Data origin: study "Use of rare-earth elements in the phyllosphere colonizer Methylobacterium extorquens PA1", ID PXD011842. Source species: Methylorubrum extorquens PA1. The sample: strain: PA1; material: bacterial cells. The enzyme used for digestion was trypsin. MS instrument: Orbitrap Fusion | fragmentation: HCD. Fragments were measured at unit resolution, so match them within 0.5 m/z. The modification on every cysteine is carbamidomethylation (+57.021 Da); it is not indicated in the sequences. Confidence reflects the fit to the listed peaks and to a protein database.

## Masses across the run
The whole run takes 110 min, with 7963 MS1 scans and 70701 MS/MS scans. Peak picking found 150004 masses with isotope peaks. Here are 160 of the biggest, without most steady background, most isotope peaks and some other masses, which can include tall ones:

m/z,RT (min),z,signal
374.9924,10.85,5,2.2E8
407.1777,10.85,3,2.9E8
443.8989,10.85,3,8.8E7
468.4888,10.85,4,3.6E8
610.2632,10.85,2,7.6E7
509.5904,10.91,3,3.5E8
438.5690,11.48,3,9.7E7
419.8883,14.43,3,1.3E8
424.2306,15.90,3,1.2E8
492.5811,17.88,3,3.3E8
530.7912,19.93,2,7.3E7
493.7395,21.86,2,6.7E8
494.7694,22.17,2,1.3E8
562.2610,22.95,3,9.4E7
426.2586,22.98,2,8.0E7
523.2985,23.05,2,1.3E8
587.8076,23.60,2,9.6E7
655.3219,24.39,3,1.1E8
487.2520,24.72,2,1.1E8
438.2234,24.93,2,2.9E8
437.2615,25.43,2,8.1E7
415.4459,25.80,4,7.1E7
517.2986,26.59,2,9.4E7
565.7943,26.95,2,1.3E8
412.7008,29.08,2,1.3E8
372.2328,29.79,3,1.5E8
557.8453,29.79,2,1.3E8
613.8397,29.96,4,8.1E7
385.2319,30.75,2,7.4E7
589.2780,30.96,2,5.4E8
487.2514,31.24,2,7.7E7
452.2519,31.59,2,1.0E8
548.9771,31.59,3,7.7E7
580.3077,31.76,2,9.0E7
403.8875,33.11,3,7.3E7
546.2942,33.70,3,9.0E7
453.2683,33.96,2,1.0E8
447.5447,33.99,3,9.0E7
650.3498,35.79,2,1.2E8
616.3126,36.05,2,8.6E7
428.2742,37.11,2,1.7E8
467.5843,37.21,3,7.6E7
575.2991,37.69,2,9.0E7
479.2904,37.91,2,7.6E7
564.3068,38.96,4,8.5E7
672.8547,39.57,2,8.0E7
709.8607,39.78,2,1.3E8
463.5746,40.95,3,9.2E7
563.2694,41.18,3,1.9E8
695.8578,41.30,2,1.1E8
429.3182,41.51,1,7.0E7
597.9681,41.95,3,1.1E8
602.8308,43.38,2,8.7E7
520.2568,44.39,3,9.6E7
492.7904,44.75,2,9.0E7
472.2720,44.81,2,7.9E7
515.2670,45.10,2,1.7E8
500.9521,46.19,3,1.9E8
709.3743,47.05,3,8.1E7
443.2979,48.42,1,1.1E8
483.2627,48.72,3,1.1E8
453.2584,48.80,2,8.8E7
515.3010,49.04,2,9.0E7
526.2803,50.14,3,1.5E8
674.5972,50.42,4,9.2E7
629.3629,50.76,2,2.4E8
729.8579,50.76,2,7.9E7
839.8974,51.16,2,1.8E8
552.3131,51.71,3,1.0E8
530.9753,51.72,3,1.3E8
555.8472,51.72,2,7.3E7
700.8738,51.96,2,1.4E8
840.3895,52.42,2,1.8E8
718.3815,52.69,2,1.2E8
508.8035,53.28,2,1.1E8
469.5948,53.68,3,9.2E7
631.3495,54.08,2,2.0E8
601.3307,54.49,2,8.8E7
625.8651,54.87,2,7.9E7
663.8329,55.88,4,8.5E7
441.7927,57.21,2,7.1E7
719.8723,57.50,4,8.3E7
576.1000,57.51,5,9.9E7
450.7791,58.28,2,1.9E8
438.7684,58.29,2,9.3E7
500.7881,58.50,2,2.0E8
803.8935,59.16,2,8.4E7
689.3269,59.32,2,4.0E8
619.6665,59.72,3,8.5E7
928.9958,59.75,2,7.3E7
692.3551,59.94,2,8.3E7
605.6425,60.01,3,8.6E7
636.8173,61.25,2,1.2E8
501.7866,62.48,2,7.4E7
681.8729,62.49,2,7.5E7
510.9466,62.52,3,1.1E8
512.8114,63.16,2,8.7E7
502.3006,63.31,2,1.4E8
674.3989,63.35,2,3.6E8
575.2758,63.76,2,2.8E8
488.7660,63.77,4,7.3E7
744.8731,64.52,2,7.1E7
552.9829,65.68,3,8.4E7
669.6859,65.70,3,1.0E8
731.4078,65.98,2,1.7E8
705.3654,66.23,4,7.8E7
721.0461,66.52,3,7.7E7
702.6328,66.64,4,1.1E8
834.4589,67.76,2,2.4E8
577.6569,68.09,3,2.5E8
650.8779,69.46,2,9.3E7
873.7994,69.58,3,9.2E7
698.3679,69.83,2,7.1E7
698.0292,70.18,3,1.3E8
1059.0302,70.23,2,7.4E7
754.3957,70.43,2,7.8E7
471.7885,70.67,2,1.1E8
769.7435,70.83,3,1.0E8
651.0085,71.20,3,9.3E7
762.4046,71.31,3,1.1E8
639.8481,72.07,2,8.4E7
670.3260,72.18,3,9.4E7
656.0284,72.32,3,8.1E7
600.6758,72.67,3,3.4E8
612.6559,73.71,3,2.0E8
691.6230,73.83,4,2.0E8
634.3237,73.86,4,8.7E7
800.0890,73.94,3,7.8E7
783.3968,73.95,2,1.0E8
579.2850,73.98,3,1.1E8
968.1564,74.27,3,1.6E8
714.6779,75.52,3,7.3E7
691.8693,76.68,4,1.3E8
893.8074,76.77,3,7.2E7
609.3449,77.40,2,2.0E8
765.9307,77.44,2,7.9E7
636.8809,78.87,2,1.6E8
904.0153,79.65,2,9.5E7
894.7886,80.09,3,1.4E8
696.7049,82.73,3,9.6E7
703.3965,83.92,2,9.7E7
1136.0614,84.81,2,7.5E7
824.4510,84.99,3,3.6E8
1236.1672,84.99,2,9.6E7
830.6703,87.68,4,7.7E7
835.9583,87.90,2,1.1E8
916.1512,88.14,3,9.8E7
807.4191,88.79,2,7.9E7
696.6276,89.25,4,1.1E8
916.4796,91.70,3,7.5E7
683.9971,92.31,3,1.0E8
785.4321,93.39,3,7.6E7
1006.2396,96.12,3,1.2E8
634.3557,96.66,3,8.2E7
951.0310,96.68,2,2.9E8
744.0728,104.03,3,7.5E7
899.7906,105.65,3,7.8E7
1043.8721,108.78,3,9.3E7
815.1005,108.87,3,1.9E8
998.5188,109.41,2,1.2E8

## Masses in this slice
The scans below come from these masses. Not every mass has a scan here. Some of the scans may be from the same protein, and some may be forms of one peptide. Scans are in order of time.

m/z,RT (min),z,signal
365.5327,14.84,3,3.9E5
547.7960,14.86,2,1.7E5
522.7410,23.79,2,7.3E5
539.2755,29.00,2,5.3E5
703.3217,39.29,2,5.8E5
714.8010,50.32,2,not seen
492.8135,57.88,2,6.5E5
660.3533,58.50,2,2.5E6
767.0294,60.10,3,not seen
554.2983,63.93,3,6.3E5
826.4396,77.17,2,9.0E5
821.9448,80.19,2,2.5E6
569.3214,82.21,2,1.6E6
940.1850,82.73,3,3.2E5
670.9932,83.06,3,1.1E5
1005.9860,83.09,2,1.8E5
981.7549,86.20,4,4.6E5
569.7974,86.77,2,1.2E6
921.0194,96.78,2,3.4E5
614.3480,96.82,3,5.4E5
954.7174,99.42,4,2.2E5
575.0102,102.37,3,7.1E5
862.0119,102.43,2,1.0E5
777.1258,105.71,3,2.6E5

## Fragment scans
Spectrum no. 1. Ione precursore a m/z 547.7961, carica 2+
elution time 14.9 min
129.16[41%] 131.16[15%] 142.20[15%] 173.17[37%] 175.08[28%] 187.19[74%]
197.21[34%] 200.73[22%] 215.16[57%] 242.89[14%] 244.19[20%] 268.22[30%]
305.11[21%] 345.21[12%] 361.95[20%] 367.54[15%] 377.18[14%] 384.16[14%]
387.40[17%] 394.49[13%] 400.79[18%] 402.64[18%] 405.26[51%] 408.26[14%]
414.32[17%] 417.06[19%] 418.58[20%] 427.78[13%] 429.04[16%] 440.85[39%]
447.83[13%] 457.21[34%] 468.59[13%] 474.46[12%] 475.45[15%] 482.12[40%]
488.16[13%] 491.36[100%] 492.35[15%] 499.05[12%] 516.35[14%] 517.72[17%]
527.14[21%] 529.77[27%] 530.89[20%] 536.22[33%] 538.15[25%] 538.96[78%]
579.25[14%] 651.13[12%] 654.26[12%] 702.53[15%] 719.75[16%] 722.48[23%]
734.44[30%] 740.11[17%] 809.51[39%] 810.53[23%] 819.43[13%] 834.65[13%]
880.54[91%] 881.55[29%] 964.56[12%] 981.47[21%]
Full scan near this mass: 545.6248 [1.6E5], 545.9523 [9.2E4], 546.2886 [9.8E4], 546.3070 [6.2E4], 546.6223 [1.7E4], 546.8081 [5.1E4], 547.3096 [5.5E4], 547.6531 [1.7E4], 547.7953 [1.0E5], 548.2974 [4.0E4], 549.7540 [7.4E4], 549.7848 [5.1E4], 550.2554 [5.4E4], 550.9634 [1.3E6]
Marked peaks: y3 (408.26), y4 (536.22), y6 (722.48), y6²⁺ (361.95), y7 (809.51), y7²⁺ (405.26), y8 (880.54), y8²⁺ (440.85), y9 (981.47), y9²⁺ (491.36), b2 (215.16), b8 (834.65), y1-H2O (129.16), y2-NH3 (244.19), y9-NH3 (964.56), b2-H2O (197.21), b3-H2O (268.22), a2 (187.19), a4 (345.21), precursor-H2O²⁺ (538.96), y7+i (810.53), y8+i (881.55)
Possible sequences:
#1 ITASADKFNK: almost certain, 99%
From: Glycogen debranching enzyme (glgX, A0A1S1P9I3, Methylorubrum extorquens)

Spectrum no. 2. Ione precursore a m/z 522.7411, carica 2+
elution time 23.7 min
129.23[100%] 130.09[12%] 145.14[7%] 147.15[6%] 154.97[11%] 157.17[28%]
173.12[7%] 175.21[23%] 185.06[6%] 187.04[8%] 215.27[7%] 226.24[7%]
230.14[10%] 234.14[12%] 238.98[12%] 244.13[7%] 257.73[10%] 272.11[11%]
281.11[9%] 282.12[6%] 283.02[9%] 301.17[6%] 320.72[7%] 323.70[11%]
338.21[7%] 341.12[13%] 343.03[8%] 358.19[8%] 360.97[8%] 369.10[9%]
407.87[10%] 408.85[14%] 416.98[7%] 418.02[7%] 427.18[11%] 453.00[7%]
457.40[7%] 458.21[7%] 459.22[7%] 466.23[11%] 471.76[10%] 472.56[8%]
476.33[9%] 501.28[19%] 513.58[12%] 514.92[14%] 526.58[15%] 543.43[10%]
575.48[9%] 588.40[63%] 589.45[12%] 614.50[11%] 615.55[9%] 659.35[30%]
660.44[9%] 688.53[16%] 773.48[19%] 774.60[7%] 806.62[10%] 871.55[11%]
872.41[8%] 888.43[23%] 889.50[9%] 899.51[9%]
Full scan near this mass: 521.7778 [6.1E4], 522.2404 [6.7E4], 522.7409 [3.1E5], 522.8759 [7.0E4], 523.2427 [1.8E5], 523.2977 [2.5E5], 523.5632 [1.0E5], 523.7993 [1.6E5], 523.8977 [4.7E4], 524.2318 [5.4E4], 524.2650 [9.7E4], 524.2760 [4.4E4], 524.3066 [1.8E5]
Marked peaks: y1 (175.21), y2 (338.21), y3 (501.28), y4 (588.40), y5 (659.35), y6 (773.48), y7 (888.43), b2 (157.17), b3 (272.11), b5 (457.40), b4-NH3 (369.10), a2 (129.23), a3 (244.13), a4 (358.19), y4+i (589.45), y5+i (660.44), y6+i (774.60), y7+i (889.50)
Possible sequences:
#1 GVDNASYYR: almost certain, 99%
From: Glycogen debranching enzyme (glgX, A0A1S1P9I3, Methylorubrum extorquens)

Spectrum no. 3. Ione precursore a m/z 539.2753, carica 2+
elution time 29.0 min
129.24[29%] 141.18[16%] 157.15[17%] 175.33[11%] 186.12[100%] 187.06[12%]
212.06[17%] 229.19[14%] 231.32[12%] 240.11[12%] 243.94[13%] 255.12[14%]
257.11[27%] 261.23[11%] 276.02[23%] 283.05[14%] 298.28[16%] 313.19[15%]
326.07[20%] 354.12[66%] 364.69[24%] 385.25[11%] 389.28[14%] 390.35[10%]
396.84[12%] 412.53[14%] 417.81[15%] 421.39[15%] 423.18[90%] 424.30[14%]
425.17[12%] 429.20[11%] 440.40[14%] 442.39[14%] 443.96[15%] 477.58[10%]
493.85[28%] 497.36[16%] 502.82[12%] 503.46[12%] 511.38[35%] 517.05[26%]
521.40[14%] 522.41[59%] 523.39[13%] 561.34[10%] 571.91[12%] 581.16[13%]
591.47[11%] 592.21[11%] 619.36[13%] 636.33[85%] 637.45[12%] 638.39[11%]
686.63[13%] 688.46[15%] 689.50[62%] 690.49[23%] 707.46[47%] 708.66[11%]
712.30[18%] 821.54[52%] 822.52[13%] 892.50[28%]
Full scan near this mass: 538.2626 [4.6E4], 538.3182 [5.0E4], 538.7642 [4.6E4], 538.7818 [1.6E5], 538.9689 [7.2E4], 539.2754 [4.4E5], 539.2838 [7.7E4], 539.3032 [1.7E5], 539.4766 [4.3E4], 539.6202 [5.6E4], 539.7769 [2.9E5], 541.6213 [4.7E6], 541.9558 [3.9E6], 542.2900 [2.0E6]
Marked peaks: y3 (423.18), y4 (522.41), y5 (636.33), y6 (707.46), y7 (821.54), y8 (892.50), b3 (186.12), b4 (257.11), y1-H2O (157.15), y5-NH3 (619.36), a4 (229.19), y6²⁺ or b5-NH3 (354.12), y3+i (424.30), y4+i (523.39), y5+i (637.45), y7+i (822.52)
Possible sequences:
#1 GGAANANVFTR: almost certain, 99%
From: Squalene--hopene cyclase (shc, A0A1S1NYH7, Methylorubrum extorquens)

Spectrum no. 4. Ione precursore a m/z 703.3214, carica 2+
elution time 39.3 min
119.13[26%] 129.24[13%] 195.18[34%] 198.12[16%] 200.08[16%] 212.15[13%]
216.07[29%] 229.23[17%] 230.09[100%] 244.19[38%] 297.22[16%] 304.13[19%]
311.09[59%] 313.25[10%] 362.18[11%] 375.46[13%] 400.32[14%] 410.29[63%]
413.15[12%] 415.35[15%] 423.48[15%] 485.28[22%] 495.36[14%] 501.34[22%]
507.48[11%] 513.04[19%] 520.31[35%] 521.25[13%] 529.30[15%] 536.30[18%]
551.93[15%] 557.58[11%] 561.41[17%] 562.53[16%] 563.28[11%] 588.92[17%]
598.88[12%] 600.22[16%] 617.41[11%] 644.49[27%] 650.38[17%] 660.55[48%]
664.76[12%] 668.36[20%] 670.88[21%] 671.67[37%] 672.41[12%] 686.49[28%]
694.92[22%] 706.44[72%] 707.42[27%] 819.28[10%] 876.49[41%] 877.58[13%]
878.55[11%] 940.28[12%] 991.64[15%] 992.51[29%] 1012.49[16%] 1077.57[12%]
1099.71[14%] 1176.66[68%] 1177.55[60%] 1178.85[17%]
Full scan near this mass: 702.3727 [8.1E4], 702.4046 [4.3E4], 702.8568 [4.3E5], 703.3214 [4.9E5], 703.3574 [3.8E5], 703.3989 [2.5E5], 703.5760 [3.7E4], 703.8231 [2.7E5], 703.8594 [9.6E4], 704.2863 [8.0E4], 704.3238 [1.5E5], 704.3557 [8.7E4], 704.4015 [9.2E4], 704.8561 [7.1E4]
Marked peaks: y2 (304.13), y4 (520.31), y5 (706.44), y6 (819.28), y6²⁺ (410.29), y7 (876.49), y8 (991.64), y10 (1176.66), y10²⁺ (588.92), b2 (230.09), b4 (415.35), b2-H2O (212.15), y4+i (521.25), y5+i (707.42), y7+i (877.58), y10+i (1177.55)
Possible sequences:
#1 TQGQDGLWSEER: almost certain, 99%
From: Squalene--hopene cyclase (shc, A0A1S1NYH7, Methylorubrum extorquens)

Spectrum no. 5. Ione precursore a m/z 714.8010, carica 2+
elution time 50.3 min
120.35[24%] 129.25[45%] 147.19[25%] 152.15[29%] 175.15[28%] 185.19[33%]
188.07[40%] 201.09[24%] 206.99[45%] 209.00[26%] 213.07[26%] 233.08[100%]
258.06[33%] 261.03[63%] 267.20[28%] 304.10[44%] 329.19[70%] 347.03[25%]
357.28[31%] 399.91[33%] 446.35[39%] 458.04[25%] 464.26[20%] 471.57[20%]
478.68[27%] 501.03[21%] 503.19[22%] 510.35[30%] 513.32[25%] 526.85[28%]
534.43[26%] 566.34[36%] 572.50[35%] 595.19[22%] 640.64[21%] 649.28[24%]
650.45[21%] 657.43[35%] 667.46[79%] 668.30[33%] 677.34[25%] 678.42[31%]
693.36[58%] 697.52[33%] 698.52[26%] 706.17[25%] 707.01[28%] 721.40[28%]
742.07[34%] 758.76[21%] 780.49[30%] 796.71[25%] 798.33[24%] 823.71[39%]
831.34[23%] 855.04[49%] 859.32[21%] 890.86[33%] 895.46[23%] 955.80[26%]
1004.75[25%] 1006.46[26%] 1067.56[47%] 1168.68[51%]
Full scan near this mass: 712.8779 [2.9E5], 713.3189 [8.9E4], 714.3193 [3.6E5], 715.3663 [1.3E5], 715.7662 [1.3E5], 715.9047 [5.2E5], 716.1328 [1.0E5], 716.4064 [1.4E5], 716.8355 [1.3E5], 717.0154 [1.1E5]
Marked peaks: y1 (175.15), y2 (304.10), y4 (566.34), y5 (667.46), y6 (780.49), y7 (895.46), y9 (1067.56), y10 (1168.68), b2 (261.03), b6 (649.28), a2 (233.08), b5 or y9²⁺ (534.43), precursor-H2O²⁺ (706.17), Imm-F (120.35), y5+i (668.30)
Possible sequences:
#1 METGDDLTFDER: almost certain, 99%
From: Glycogen debranching enzyme (glgX, A0A1S1P9I3, Methylorubrum extorquens)

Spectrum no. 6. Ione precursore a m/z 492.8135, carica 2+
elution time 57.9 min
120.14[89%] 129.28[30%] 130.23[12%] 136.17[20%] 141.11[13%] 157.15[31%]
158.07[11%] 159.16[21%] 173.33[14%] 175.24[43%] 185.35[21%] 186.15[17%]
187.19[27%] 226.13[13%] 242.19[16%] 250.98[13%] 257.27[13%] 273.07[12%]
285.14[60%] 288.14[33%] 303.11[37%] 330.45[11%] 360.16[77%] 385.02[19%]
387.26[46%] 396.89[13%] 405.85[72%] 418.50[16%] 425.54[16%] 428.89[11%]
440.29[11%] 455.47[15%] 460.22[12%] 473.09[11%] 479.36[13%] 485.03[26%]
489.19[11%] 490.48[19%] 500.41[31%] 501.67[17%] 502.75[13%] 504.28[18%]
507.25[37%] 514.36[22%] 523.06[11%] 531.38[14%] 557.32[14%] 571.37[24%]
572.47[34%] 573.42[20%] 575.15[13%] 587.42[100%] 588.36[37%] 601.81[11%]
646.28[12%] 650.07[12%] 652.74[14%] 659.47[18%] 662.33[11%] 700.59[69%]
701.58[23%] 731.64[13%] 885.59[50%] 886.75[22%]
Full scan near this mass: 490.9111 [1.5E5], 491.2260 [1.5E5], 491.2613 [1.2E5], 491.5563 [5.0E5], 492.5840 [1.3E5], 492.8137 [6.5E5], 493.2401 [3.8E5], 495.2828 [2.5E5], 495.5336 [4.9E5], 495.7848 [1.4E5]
Marked peaks: y1 (175.24), y2 (288.14), y3 (387.26), y4 (500.41), y5 (587.42), y6 (700.59), y8 (885.59), b2 (157.15), b3 (285.14), a2 (129.28), a3 (257.27), y5+i (588.36), y6+i (701.58), y8+i (886.75)
Possible sequences:
#1 VGQLSLVLR: almost certain, 99%
From: Flp pilus assembly protein CpaB (cpaB, A0AAX3W9M3, Methylorubrum extorquens)

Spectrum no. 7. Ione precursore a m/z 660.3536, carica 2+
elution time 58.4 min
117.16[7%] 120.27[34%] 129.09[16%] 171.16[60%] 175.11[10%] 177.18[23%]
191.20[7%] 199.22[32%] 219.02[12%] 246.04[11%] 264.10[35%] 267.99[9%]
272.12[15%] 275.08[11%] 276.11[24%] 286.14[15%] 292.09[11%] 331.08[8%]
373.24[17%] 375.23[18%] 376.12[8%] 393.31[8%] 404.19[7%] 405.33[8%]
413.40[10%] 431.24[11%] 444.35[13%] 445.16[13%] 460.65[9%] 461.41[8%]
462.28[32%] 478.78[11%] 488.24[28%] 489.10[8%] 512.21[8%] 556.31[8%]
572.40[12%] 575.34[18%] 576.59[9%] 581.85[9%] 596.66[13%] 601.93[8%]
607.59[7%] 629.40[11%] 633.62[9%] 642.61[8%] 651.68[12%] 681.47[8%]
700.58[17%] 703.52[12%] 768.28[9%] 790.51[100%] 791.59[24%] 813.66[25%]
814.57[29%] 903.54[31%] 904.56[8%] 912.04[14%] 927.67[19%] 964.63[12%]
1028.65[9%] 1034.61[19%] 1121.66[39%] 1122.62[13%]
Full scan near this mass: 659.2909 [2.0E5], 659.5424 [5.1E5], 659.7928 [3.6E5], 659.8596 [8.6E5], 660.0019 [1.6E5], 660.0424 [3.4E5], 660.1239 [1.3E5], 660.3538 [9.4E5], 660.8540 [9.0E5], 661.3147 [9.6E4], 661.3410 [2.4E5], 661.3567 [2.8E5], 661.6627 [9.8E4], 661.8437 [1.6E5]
Marked peaks: y1 (175.11), y2 (276.11), y3 (405.33), y4 (462.28), y5 (575.34), y6 (703.52), y7 (790.51), y8 (903.54), y9 (1034.61), y10 (1121.66), b2 (199.22), b3 (286.14), a2 (171.16), precursor-H2O²⁺ (651.68), y7+i (791.59), y8+i (904.56), y10+i (1122.62)
Possible sequences:
#1 VVSMLSQLGETR: almost certain, 99%
From: Squalene--hopene cyclase (shc, A0A1S1NYH7, Methylorubrum extorquens)

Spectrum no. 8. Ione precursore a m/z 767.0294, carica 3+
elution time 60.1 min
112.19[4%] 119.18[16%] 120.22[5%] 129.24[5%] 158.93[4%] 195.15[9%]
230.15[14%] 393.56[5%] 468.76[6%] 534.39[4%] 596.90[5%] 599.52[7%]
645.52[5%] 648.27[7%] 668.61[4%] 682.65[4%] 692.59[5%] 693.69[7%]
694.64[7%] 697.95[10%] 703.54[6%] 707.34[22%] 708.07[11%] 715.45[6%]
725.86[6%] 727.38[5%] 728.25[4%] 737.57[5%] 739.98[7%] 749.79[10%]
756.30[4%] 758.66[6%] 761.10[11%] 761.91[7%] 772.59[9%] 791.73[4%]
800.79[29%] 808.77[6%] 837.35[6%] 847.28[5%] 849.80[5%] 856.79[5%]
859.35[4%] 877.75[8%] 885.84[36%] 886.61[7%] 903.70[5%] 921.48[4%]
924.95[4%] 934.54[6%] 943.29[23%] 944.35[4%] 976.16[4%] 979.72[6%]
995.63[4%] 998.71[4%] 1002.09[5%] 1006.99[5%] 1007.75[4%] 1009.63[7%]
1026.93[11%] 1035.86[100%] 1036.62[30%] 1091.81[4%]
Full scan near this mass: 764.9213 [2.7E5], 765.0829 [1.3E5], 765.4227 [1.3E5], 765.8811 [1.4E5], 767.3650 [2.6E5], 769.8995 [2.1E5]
Marked peaks: y7 (749.79), y10²⁺ (599.52), y12²⁺ (707.34), y13²⁺ (800.79), y15²⁺ (885.84), y16²⁺ (943.29), y18²⁺ (1035.86), b2 (230.15), y18-H2O²⁺ or y18-NH3²⁺ (1026.93), precursor-H2O³⁺ (761.10)
Possible sequences:
#1 TQGQDGLWSEERYTATGFPR: almost certain, 99%
From: Squalene--hopene cyclase (shc, A0A1S1NYH7, Methylorubrum extorquens)

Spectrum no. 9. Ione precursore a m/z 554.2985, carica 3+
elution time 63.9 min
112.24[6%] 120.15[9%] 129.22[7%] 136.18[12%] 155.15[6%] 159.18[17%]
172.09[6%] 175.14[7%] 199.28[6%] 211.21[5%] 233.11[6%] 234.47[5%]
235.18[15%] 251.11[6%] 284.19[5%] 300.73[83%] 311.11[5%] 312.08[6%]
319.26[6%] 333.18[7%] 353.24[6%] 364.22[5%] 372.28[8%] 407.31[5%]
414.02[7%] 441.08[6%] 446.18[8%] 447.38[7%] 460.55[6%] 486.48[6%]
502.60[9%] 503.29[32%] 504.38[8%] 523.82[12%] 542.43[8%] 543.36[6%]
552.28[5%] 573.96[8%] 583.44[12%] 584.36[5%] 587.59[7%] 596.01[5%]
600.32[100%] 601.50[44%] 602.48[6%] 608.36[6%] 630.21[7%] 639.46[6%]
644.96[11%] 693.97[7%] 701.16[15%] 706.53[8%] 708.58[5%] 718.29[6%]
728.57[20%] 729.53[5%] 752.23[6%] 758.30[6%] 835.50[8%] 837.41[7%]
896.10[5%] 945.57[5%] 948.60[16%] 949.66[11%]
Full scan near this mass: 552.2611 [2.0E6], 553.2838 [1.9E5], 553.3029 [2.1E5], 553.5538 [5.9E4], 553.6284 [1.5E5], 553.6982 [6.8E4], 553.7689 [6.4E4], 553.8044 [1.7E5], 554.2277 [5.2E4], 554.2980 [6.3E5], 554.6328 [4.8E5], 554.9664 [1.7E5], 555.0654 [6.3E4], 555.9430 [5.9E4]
Marked peaks: y1 (175.14), y3 (333.18), y4 (446.18), y5 (503.29), y6 (600.32), y6²⁺ (300.73), b3 (407.31), b8 (835.50), b9 (948.60), b12²⁺ (608.36), y6-NH3 (583.44), Imm-Y (136.18), Imm-W (159.18), y5+i (504.38), y6-NH3+i (584.36), y6+i (601.50), b9+i (949.66)
Possible sequences:
#1 GYWKGDAGLLPGLASR: almost certain, 99%
From: Glycogen debranching enzyme (glgX, A0A1S1P9I3, Methylorubrum extorquens)

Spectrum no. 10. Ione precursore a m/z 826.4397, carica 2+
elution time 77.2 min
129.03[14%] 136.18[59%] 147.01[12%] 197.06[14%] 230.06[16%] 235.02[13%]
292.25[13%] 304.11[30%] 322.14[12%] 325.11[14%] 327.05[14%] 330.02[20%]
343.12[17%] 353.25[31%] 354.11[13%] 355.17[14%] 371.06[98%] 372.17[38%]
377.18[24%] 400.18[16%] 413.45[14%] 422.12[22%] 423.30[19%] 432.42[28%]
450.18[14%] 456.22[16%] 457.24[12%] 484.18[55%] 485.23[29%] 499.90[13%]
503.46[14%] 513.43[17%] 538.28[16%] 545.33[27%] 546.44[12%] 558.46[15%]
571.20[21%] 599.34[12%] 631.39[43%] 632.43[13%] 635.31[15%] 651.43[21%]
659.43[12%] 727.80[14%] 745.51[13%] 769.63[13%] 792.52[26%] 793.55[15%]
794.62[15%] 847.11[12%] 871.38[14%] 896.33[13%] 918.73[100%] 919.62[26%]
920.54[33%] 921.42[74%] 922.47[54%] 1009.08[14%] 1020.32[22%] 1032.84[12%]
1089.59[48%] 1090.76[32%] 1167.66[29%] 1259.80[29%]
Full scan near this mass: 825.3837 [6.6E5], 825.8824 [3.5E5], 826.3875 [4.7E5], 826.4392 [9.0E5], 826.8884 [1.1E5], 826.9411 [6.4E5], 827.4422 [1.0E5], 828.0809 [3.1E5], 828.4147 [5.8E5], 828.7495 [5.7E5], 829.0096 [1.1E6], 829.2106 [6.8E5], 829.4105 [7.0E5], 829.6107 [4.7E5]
Marked peaks: y1 (147.01), y4 (538.28), y5 (651.43), y8 (918.73), y9 (1032.84), y10 (1089.59), y12 (1259.80), b3 (322.14), b5 (450.18), b3-H2O (304.11), a5 (422.12), b6-H2O or y10²⁺ (545.33), Imm-Y (136.18), y8+i (919.62), y10+i (1090.76)
Possible sequences:
#1 GTYAGLGNPAVLDYIK: almost certain, 99%
From: Glycogen debranching enzyme (glgX, A0A1S1P9I3, Methylorubrum extorquens)

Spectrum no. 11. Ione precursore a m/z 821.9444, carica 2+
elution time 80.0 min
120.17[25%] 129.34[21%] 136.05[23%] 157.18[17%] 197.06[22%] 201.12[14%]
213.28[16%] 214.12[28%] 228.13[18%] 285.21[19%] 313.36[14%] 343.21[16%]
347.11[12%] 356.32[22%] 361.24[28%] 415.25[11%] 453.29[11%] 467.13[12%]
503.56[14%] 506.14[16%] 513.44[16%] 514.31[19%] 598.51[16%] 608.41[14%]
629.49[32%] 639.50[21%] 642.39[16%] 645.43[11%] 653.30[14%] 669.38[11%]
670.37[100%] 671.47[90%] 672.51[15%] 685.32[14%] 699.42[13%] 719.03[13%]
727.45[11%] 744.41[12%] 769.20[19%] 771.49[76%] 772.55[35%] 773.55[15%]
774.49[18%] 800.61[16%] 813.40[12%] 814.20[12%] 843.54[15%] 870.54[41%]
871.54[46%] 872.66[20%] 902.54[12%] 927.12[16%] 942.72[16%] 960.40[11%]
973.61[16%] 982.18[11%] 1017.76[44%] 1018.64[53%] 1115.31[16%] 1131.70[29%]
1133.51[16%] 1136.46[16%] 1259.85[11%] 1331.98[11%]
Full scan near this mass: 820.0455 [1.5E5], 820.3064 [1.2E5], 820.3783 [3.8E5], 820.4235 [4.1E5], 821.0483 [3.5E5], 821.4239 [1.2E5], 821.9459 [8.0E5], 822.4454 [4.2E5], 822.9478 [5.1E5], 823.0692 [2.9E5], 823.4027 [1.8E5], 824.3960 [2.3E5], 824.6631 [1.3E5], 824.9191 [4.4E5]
Marked peaks: y3 (361.24), y6 (670.37), y7 (771.49), y8 (870.54), y9 (1017.76), y11 (1259.85), b2 (157.18), b3 (214.12), b4 (313.36), b6 (513.44), b10 (973.61), b7-H2O (608.41), a4 (285.21), a5 (356.32), a7 (598.51), Imm-F (120.17), y7+i (772.55)
Possible sequences:
#1 GVGVAELFVTPPDSVR: almost certain, 99%
From: Squalene--hopene cyclase (shc, A0A1S1NYH7, Methylorubrum extorquens)

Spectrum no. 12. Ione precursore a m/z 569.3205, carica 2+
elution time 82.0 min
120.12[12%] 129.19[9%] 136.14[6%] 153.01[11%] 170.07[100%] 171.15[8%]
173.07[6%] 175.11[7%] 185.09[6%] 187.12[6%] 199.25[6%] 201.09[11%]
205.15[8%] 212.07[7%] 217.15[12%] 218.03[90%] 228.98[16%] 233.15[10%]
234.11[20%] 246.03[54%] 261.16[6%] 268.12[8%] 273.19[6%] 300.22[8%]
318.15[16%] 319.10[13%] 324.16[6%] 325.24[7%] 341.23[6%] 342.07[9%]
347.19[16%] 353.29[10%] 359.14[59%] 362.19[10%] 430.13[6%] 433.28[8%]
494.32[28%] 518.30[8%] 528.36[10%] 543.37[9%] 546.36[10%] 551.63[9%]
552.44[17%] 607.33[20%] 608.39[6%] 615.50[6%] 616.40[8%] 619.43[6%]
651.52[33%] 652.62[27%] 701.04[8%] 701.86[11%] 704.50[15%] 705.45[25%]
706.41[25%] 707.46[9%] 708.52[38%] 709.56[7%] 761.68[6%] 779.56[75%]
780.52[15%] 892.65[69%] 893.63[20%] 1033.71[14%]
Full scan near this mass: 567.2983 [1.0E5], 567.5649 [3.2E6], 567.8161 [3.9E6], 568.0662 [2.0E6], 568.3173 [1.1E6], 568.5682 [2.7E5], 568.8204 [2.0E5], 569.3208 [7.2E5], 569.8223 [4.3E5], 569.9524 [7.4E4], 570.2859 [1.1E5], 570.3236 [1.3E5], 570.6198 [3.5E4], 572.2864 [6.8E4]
Marked peaks: y2 (234.11), y3 (347.19), y4 (494.32), y5 (607.33), y6 (708.52), y7 (779.56), y8 (892.65), b2 (246.03), b3 (359.14), b4 (430.13), y2-NH3 (217.15), b2-NH3 (228.98), b3-H2O (341.23), b3-NH3 (342.07), a2 (218.03), a6 (616.40), Imm-F (120.12), y5+i (608.39), y6+i (709.56), y7+i (780.52), y8+i (893.63)
Possible sequences:
#1 NMLATLFLSK: almost certain, 99%
From: Glycogen debranching enzyme (glgX, A0A1S1P9I3, Methylorubrum extorquens)

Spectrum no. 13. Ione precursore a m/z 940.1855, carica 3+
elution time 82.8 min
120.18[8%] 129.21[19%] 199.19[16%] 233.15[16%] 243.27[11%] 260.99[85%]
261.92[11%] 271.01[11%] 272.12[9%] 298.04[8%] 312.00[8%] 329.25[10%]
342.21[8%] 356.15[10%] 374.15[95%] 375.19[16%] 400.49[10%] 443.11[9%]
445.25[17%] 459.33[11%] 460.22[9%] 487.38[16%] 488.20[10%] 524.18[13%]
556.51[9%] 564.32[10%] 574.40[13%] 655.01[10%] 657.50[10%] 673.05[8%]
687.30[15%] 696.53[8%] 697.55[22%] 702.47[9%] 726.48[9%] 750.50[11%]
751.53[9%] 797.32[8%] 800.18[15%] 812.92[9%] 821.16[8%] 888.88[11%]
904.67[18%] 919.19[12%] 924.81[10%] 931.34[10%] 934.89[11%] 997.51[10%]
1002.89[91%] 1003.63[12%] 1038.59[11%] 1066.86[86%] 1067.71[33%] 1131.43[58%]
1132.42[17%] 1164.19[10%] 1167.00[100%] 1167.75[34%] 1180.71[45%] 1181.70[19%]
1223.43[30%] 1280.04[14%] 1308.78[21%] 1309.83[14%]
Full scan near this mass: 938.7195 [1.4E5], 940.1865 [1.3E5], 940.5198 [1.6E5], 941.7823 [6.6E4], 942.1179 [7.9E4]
Marked peaks: y11 (1180.71), y12 (1308.78), y12²⁺ (655.01), y19²⁺ (1002.89), y20²⁺ (1038.59), y21²⁺ (1066.86), y22²⁺ (1131.43), y23²⁺ (1167.00), y24²⁺ (1223.43), y25²⁺ (1280.04), b2 (260.99), b3 (374.15), b4 (487.38), b6 (687.30), b3-H2O (356.15), b7-H2O (726.48), a2 (233.15), a4 (459.33), y6 or b14-H2O²⁺ (697.55), b3+i (375.19), y11+i (1181.70), y12+i (1309.83)
Possible sequences:
#1 MELIAEGAPVSVTLVKPASIDTPLPNR: highly likely, 90%
From: SDR family NAD(P)-dependent oxidoreductase (KEC54_00105, A0AAX3WFH8, Methylorubrum extorquens)

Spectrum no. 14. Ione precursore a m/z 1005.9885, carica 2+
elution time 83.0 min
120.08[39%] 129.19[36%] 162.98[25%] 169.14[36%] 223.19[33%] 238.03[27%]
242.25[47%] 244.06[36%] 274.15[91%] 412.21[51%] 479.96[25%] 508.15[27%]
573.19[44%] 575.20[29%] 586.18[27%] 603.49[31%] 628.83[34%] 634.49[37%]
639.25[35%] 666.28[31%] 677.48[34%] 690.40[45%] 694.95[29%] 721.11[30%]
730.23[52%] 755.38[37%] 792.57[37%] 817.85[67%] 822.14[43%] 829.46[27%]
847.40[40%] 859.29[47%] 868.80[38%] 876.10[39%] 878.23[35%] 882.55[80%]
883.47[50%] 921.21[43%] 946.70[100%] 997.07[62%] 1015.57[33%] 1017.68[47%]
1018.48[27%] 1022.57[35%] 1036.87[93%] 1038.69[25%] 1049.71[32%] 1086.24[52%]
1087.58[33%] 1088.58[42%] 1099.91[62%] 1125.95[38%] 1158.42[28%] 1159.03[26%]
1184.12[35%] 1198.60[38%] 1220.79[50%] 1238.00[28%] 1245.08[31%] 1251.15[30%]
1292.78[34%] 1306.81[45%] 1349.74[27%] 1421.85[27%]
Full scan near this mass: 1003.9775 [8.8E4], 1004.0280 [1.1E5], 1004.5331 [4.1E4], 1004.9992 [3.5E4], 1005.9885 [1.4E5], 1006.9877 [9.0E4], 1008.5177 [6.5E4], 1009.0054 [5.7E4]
Marked peaks: y2 (274.15), y5 (603.49), y8 (946.70), y9 (1017.68), y11 (1292.78), y12 (1421.85), b8 (847.40), b8-H2O (829.46), precursor-H2O²⁺ (997.07), Imm-F (120.08)
Possible sequences:
#1 TSNEGTEQFAETLLTDVR: highly likely, 90%
From: Flp pilus assembly protein CpaB (cpaB, A0AAX3W9M3, Methylorubrum extorquens)

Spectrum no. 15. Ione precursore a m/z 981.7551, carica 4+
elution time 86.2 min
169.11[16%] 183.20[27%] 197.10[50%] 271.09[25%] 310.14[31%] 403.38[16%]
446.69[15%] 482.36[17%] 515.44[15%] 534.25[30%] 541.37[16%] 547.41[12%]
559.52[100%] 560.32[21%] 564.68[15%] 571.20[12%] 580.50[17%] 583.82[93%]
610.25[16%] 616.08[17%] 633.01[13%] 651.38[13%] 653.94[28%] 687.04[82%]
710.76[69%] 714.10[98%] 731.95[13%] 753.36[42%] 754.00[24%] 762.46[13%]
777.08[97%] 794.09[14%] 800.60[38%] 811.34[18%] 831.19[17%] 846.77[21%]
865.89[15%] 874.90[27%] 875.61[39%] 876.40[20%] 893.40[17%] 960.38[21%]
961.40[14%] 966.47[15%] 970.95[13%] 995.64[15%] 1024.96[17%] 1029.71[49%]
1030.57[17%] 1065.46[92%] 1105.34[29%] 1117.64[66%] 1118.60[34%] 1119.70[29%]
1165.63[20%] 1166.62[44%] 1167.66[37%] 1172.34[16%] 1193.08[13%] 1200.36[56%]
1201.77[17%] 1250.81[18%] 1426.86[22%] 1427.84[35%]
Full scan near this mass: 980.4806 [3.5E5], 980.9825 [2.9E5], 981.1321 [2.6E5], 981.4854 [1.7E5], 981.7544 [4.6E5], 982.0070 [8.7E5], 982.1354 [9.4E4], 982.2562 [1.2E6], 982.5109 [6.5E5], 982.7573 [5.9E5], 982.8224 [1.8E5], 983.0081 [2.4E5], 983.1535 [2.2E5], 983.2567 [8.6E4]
Marked peaks: y5 (547.41), y9²⁺ (482.36), y11 (1117.64), y11²⁺ (559.52), y12²⁺ (616.08), y14 (1426.86), y14²⁺ (714.10), b7²⁺ (403.38), b9²⁺ (534.25), b10 (1166.62), b10²⁺ (583.82), b15²⁺ (846.77), b16²⁺ (874.90), b19²⁺ (1029.71), b19³⁺ (687.04), b20²⁺ (1065.46), b20³⁺ (710.76), b22³⁺ (777.08), b23²⁺ (1200.36), b23³⁺ (800.60), b37³⁺ (1250.81), b13²⁺ or b21³⁺ (753.36), b25³⁺ or b16-H2O²⁺ (865.89), y11+i (1118.60), b10+i (1167.66)
Possible sequences:
#1 LHGCTVHYVVPELDAGPIVAQAAVPVLPGDDADTLSAR: almost certain, 99%
From: Phosphoribosylglycinamide formyltransferase (purN, B7KZF0, Methylorubrum extorquens)

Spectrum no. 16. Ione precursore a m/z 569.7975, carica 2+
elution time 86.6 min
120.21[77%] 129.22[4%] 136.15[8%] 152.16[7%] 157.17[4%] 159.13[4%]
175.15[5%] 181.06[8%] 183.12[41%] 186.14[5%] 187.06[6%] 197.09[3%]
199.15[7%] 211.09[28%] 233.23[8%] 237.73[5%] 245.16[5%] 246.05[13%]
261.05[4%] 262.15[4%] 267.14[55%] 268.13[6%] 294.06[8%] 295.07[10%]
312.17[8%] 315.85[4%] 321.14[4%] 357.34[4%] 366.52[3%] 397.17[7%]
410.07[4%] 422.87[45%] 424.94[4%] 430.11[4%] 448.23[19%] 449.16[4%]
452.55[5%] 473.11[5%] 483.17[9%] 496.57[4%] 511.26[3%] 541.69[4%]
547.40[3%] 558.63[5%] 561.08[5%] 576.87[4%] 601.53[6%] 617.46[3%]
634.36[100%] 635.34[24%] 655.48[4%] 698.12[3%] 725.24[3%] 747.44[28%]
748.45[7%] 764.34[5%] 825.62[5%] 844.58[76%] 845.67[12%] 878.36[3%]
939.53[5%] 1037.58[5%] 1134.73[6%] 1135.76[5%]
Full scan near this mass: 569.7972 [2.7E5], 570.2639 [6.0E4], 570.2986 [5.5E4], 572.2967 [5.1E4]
Marked peaks: y1 (175.15), y2 (246.05), y4 (448.23), y5 (634.36), y6 (747.44), y7 (844.58), y7²⁺ (422.87), b2 (295.07), y1-H2O (157.17), a2 (267.14), Imm-W (159.13), y4+i (449.16), y5+i (635.34), y6+i (748.45), y7+i (845.67)
Possible sequences:
#1 FFPLWAMAR: almost certain, 99%
From: Squalene--hopene cyclase (shc, A0A1S1NYH7, Methylorubrum extorquens)

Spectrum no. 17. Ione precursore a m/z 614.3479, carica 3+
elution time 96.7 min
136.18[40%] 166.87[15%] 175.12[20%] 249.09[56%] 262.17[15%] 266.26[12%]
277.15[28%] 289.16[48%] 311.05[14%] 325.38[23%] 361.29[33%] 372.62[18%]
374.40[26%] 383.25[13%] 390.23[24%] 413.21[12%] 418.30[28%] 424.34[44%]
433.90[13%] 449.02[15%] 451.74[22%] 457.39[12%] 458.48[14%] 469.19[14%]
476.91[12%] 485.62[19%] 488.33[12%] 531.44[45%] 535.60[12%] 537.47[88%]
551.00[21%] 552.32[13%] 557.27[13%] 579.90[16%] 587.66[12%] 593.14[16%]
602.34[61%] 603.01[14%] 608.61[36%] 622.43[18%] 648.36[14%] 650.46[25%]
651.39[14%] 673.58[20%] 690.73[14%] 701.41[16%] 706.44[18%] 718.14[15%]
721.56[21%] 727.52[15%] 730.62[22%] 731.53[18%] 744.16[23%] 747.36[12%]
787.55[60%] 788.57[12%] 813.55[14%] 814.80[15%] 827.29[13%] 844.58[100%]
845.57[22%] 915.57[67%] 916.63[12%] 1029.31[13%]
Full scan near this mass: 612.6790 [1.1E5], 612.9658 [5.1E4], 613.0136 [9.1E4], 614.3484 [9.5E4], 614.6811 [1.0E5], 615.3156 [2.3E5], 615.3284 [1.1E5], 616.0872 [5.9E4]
Marked peaks: y1 (175.12), y3 (289.16), y4 (418.30), y5 (531.44), y6 (602.34), y7 (673.58), y8 (730.62), y9 (787.55), y10 (844.58), y11 (915.57), y11²⁺ (458.48), b2 (277.15), b3 (374.40), b8 (813.55), a2 (249.09), precursor-H2O³⁺ (608.61), Imm-Y (136.18), y9+i (788.57), y10+i (845.57), y11+i (916.63)
Possible sequences:
#1 LYPAALALIAGGGAALEGGR: almost certain, 99%
From: Phosphoribosylglycinamide formyltransferase (purN, B7KZF0, Methylorubrum extorquens)

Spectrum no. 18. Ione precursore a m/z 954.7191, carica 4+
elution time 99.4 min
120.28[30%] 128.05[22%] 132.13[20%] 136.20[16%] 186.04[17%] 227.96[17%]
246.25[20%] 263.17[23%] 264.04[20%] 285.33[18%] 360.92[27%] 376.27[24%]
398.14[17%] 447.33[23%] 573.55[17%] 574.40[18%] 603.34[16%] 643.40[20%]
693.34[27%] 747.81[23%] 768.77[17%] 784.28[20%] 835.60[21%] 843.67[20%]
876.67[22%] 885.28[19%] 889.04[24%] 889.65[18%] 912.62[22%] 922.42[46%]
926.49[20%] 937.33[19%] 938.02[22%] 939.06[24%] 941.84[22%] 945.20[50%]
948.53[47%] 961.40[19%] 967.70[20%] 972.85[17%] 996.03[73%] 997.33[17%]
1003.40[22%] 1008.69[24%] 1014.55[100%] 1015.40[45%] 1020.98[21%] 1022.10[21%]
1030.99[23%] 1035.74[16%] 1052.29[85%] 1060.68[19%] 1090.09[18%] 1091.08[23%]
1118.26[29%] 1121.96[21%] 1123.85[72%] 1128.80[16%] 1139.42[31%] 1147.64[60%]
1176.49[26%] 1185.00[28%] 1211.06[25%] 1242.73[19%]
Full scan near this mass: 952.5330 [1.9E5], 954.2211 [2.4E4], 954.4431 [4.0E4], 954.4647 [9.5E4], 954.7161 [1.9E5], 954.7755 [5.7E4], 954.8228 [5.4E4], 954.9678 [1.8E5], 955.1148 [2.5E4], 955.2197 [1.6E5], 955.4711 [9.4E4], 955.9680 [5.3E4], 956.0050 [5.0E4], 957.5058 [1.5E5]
Marked peaks: y2 (246.25), y16²⁺ (939.06), y17²⁺ (967.70), y18²⁺ (996.03), y19²⁺ (1060.68), y20²⁺ (1118.26), y27³⁺ (1014.55), y28³⁺ (1052.29), y29³⁺ (1090.09), y30³⁺ (1123.85), y31³⁺ (1147.64), b2 (263.17), b3 (376.27), b4 (447.33), b17²⁺ (941.84), b21²⁺ (1128.80), b6-H2O (643.40), Imm-Y (136.20)
Possible sequences:
#1 FDLATILGREPYGFDEGGGFLDTCRQDPVLNDVK selected as M+1: highly likely, 90%
From: Glycogen debranching enzyme (glgX, A0A1S1P9I3, Methylorubrum extorquens)

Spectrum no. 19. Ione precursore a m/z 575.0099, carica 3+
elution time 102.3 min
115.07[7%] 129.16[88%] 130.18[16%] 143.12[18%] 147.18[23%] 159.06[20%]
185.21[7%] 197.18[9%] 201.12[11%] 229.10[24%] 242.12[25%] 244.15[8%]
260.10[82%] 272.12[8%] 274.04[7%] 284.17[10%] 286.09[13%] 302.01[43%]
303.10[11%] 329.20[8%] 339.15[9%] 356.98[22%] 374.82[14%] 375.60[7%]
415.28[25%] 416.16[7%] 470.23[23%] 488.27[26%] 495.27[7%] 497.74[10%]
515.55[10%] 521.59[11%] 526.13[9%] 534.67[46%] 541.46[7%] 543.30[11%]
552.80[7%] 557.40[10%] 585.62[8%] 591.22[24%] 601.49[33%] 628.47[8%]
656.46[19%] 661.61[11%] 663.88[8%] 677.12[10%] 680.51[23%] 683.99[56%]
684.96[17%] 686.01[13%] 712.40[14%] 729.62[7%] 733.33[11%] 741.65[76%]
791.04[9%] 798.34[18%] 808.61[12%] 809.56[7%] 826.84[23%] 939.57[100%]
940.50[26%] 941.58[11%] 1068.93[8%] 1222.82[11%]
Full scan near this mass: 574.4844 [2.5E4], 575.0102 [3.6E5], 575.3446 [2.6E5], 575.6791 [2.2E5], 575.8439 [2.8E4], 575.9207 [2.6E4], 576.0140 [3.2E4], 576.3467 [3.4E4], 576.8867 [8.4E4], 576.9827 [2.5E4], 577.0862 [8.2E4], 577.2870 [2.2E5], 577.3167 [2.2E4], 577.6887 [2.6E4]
Marked peaks: y1 (147.18), y2 (260.10), y4 (488.27), y5 (601.49), y6 (729.62), y8 (939.57), y9²⁺ (534.67), y10²⁺ (591.22), y11²⁺ (683.99), y12²⁺ (741.65), y13²⁺ (798.34), y14²⁺ (826.84), b3 (242.12), b5 (543.30), b5²⁺ (272.12), b6 (656.46), b9²⁺ (497.74), y6-NH3 (712.40), b4-H2O (339.15), b10-H2O²⁺ (552.80), a6 (628.47), b2 or y1-H2O (129.16), y8²⁺ or y4-H2O (470.23), Imm-W (159.06), y8+i (940.50)
Possible sequences:
#1 AGLDWLKPLQILDIK: almost certain, 99%
From: Squalene--hopene cyclase (shc, A0A1S1NYH7, Methylorubrum extorquens)

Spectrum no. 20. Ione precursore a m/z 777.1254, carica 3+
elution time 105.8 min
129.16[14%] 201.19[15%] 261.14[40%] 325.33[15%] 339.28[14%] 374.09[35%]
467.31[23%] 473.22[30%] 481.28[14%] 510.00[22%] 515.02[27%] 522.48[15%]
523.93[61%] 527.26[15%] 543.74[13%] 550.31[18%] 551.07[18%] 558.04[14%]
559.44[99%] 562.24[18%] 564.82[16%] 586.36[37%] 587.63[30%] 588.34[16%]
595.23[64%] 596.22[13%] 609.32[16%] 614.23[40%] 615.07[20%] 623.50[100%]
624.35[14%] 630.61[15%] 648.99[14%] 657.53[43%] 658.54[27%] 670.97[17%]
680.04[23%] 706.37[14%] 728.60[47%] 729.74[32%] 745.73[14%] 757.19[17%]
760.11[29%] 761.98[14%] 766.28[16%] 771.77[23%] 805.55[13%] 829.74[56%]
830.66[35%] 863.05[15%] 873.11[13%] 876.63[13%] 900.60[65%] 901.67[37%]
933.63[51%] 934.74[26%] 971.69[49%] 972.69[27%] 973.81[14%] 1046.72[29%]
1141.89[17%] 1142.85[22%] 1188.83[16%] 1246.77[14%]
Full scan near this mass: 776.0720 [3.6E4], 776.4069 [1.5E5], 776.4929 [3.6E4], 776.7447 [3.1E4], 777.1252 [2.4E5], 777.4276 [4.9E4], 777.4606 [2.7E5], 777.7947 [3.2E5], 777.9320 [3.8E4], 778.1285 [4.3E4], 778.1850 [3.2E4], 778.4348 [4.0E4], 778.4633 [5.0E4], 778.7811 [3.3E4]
Marked peaks: y3 (261.14), y6 (586.36), y7 (657.53), y8 (728.60), y9 (829.74), y10 (900.60), y11 (971.69), y13 (1141.89), b8 (805.55), b9 (876.63), b10 (933.63), b10²⁺ (467.31), b11 (1046.72), b11²⁺ (523.93), b12²⁺ (559.44), b13 (1188.83), b13²⁺ (595.23), b14²⁺ (623.50), b15²⁺ (680.04), y1-H2O (129.16), b15-H2O²⁺ (670.97), y9+i (830.66), y10+i (901.67), b10+i (934.74), y11+i (972.69)
Possible sequences:
#1 ATLHPLATAGLAAGLAATAALVLGGK: almost certain, 99%
From: SDR family NAD(P)-dependent oxidoreductase (KEC54_00105, A0AAX3WFH8, Methylorubrum extorquens)

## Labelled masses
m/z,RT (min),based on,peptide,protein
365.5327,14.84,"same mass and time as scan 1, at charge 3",ITASADKFNK,glgX
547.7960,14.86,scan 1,ITASADKFNK,glgX
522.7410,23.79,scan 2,GVDNASYYR,glgX
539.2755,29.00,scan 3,GGAANANVFTR,shc
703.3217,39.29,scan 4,TQGQDGLWSEER,shc
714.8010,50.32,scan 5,METGDDLTFDER,glgX
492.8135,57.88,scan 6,VGQLSLVLR,cpaB
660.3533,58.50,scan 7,VVSMLSQLGETR,shc
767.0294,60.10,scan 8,TQGQDGLWSEERYTATGFPR,shc
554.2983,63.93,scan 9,GYWKGDAGLLPGLASR,glgX
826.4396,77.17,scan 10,GTYAGLGNPAVLDYIK,glgX
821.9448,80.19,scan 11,GVGVAELFVTPPDSVR,shc
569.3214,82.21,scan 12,NMLATLFLSK,glgX
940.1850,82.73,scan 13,MELIAEGAPVSVTLVKPASIDTPLPNR,SDR family NAD(P)-dependent oxidoreductase (A0AAX3WFH8)
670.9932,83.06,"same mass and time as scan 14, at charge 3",TSNEGTEQFAETLLTDVR,cpaB
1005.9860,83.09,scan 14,TSNEGTEQFAETLLTDVR,cpaB
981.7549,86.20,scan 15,LHGCTVHYVVPELDAGPIVAQAAVPVLPGDDADTLSAR,purN
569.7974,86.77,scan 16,FFPLWAMAR,shc
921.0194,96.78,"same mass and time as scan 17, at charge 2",LYPAALALIAGGGAALEGGR,purN
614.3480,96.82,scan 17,LYPAALALIAGGGAALEGGR,purN
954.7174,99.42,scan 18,FDLATILGREPYGFDEGGGFLDTCRQDPVLNDVK selected as M+1,glgX
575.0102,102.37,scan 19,AGLDWLKPLQILDIK,shc
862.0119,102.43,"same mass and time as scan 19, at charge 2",AGLDWLKPLQILDIK,shc
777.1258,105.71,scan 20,ATLHPLATAGLAAGLAATAALVLGGK,SDR family NAD(P)-dependent oxidoreductase (A0AAX3WFH8)

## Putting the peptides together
- Scans 1, 2, 5, 9, 10, 12 and 18: 7 peptides of Glycogen debranching enzyme (glgX, A0A1S1P9I3, Methylorubrum extorquens). These scans cover residues 132-143, 197-212, 304-312, 360-393, 428-453 and 524-533 of its 758 residues.
- Scans 3, 4, 7, 8, 11, 16 and 19: 7 peptides of Squalene--hopene cyclase (shc, A0A1S1NYH7, Methylorubrum extorquens). These scans cover residues 137-147, 208-223, 356-370, 479-490, 612-631 and 643-651 of its 667 residues.
- Scans 6 and 14: 2 peptides of Flp pilus assembly protein CpaB (cpaB, A0AAX3W9M3, Methylorubrum extorquens). These scans cover residues 160-177 and 217-225 of its 261 residues.
- Scans 13 and 20: 2 peptides of SDR family NAD(P)-dependent oxidoreductase (KEC54_00105, A0AAX3WFH8, Methylorubrum extorquens). These scans cover residues 169-195 and 301-326 of its 332 residues.
- Scans 15 and 17: 2 peptides of Phosphoribosylglycinamide formyltransferase (purN, B7KZF0, Methylorubrum extorquens). These scans cover residues 138-175 and 183-202 of its 219 residues.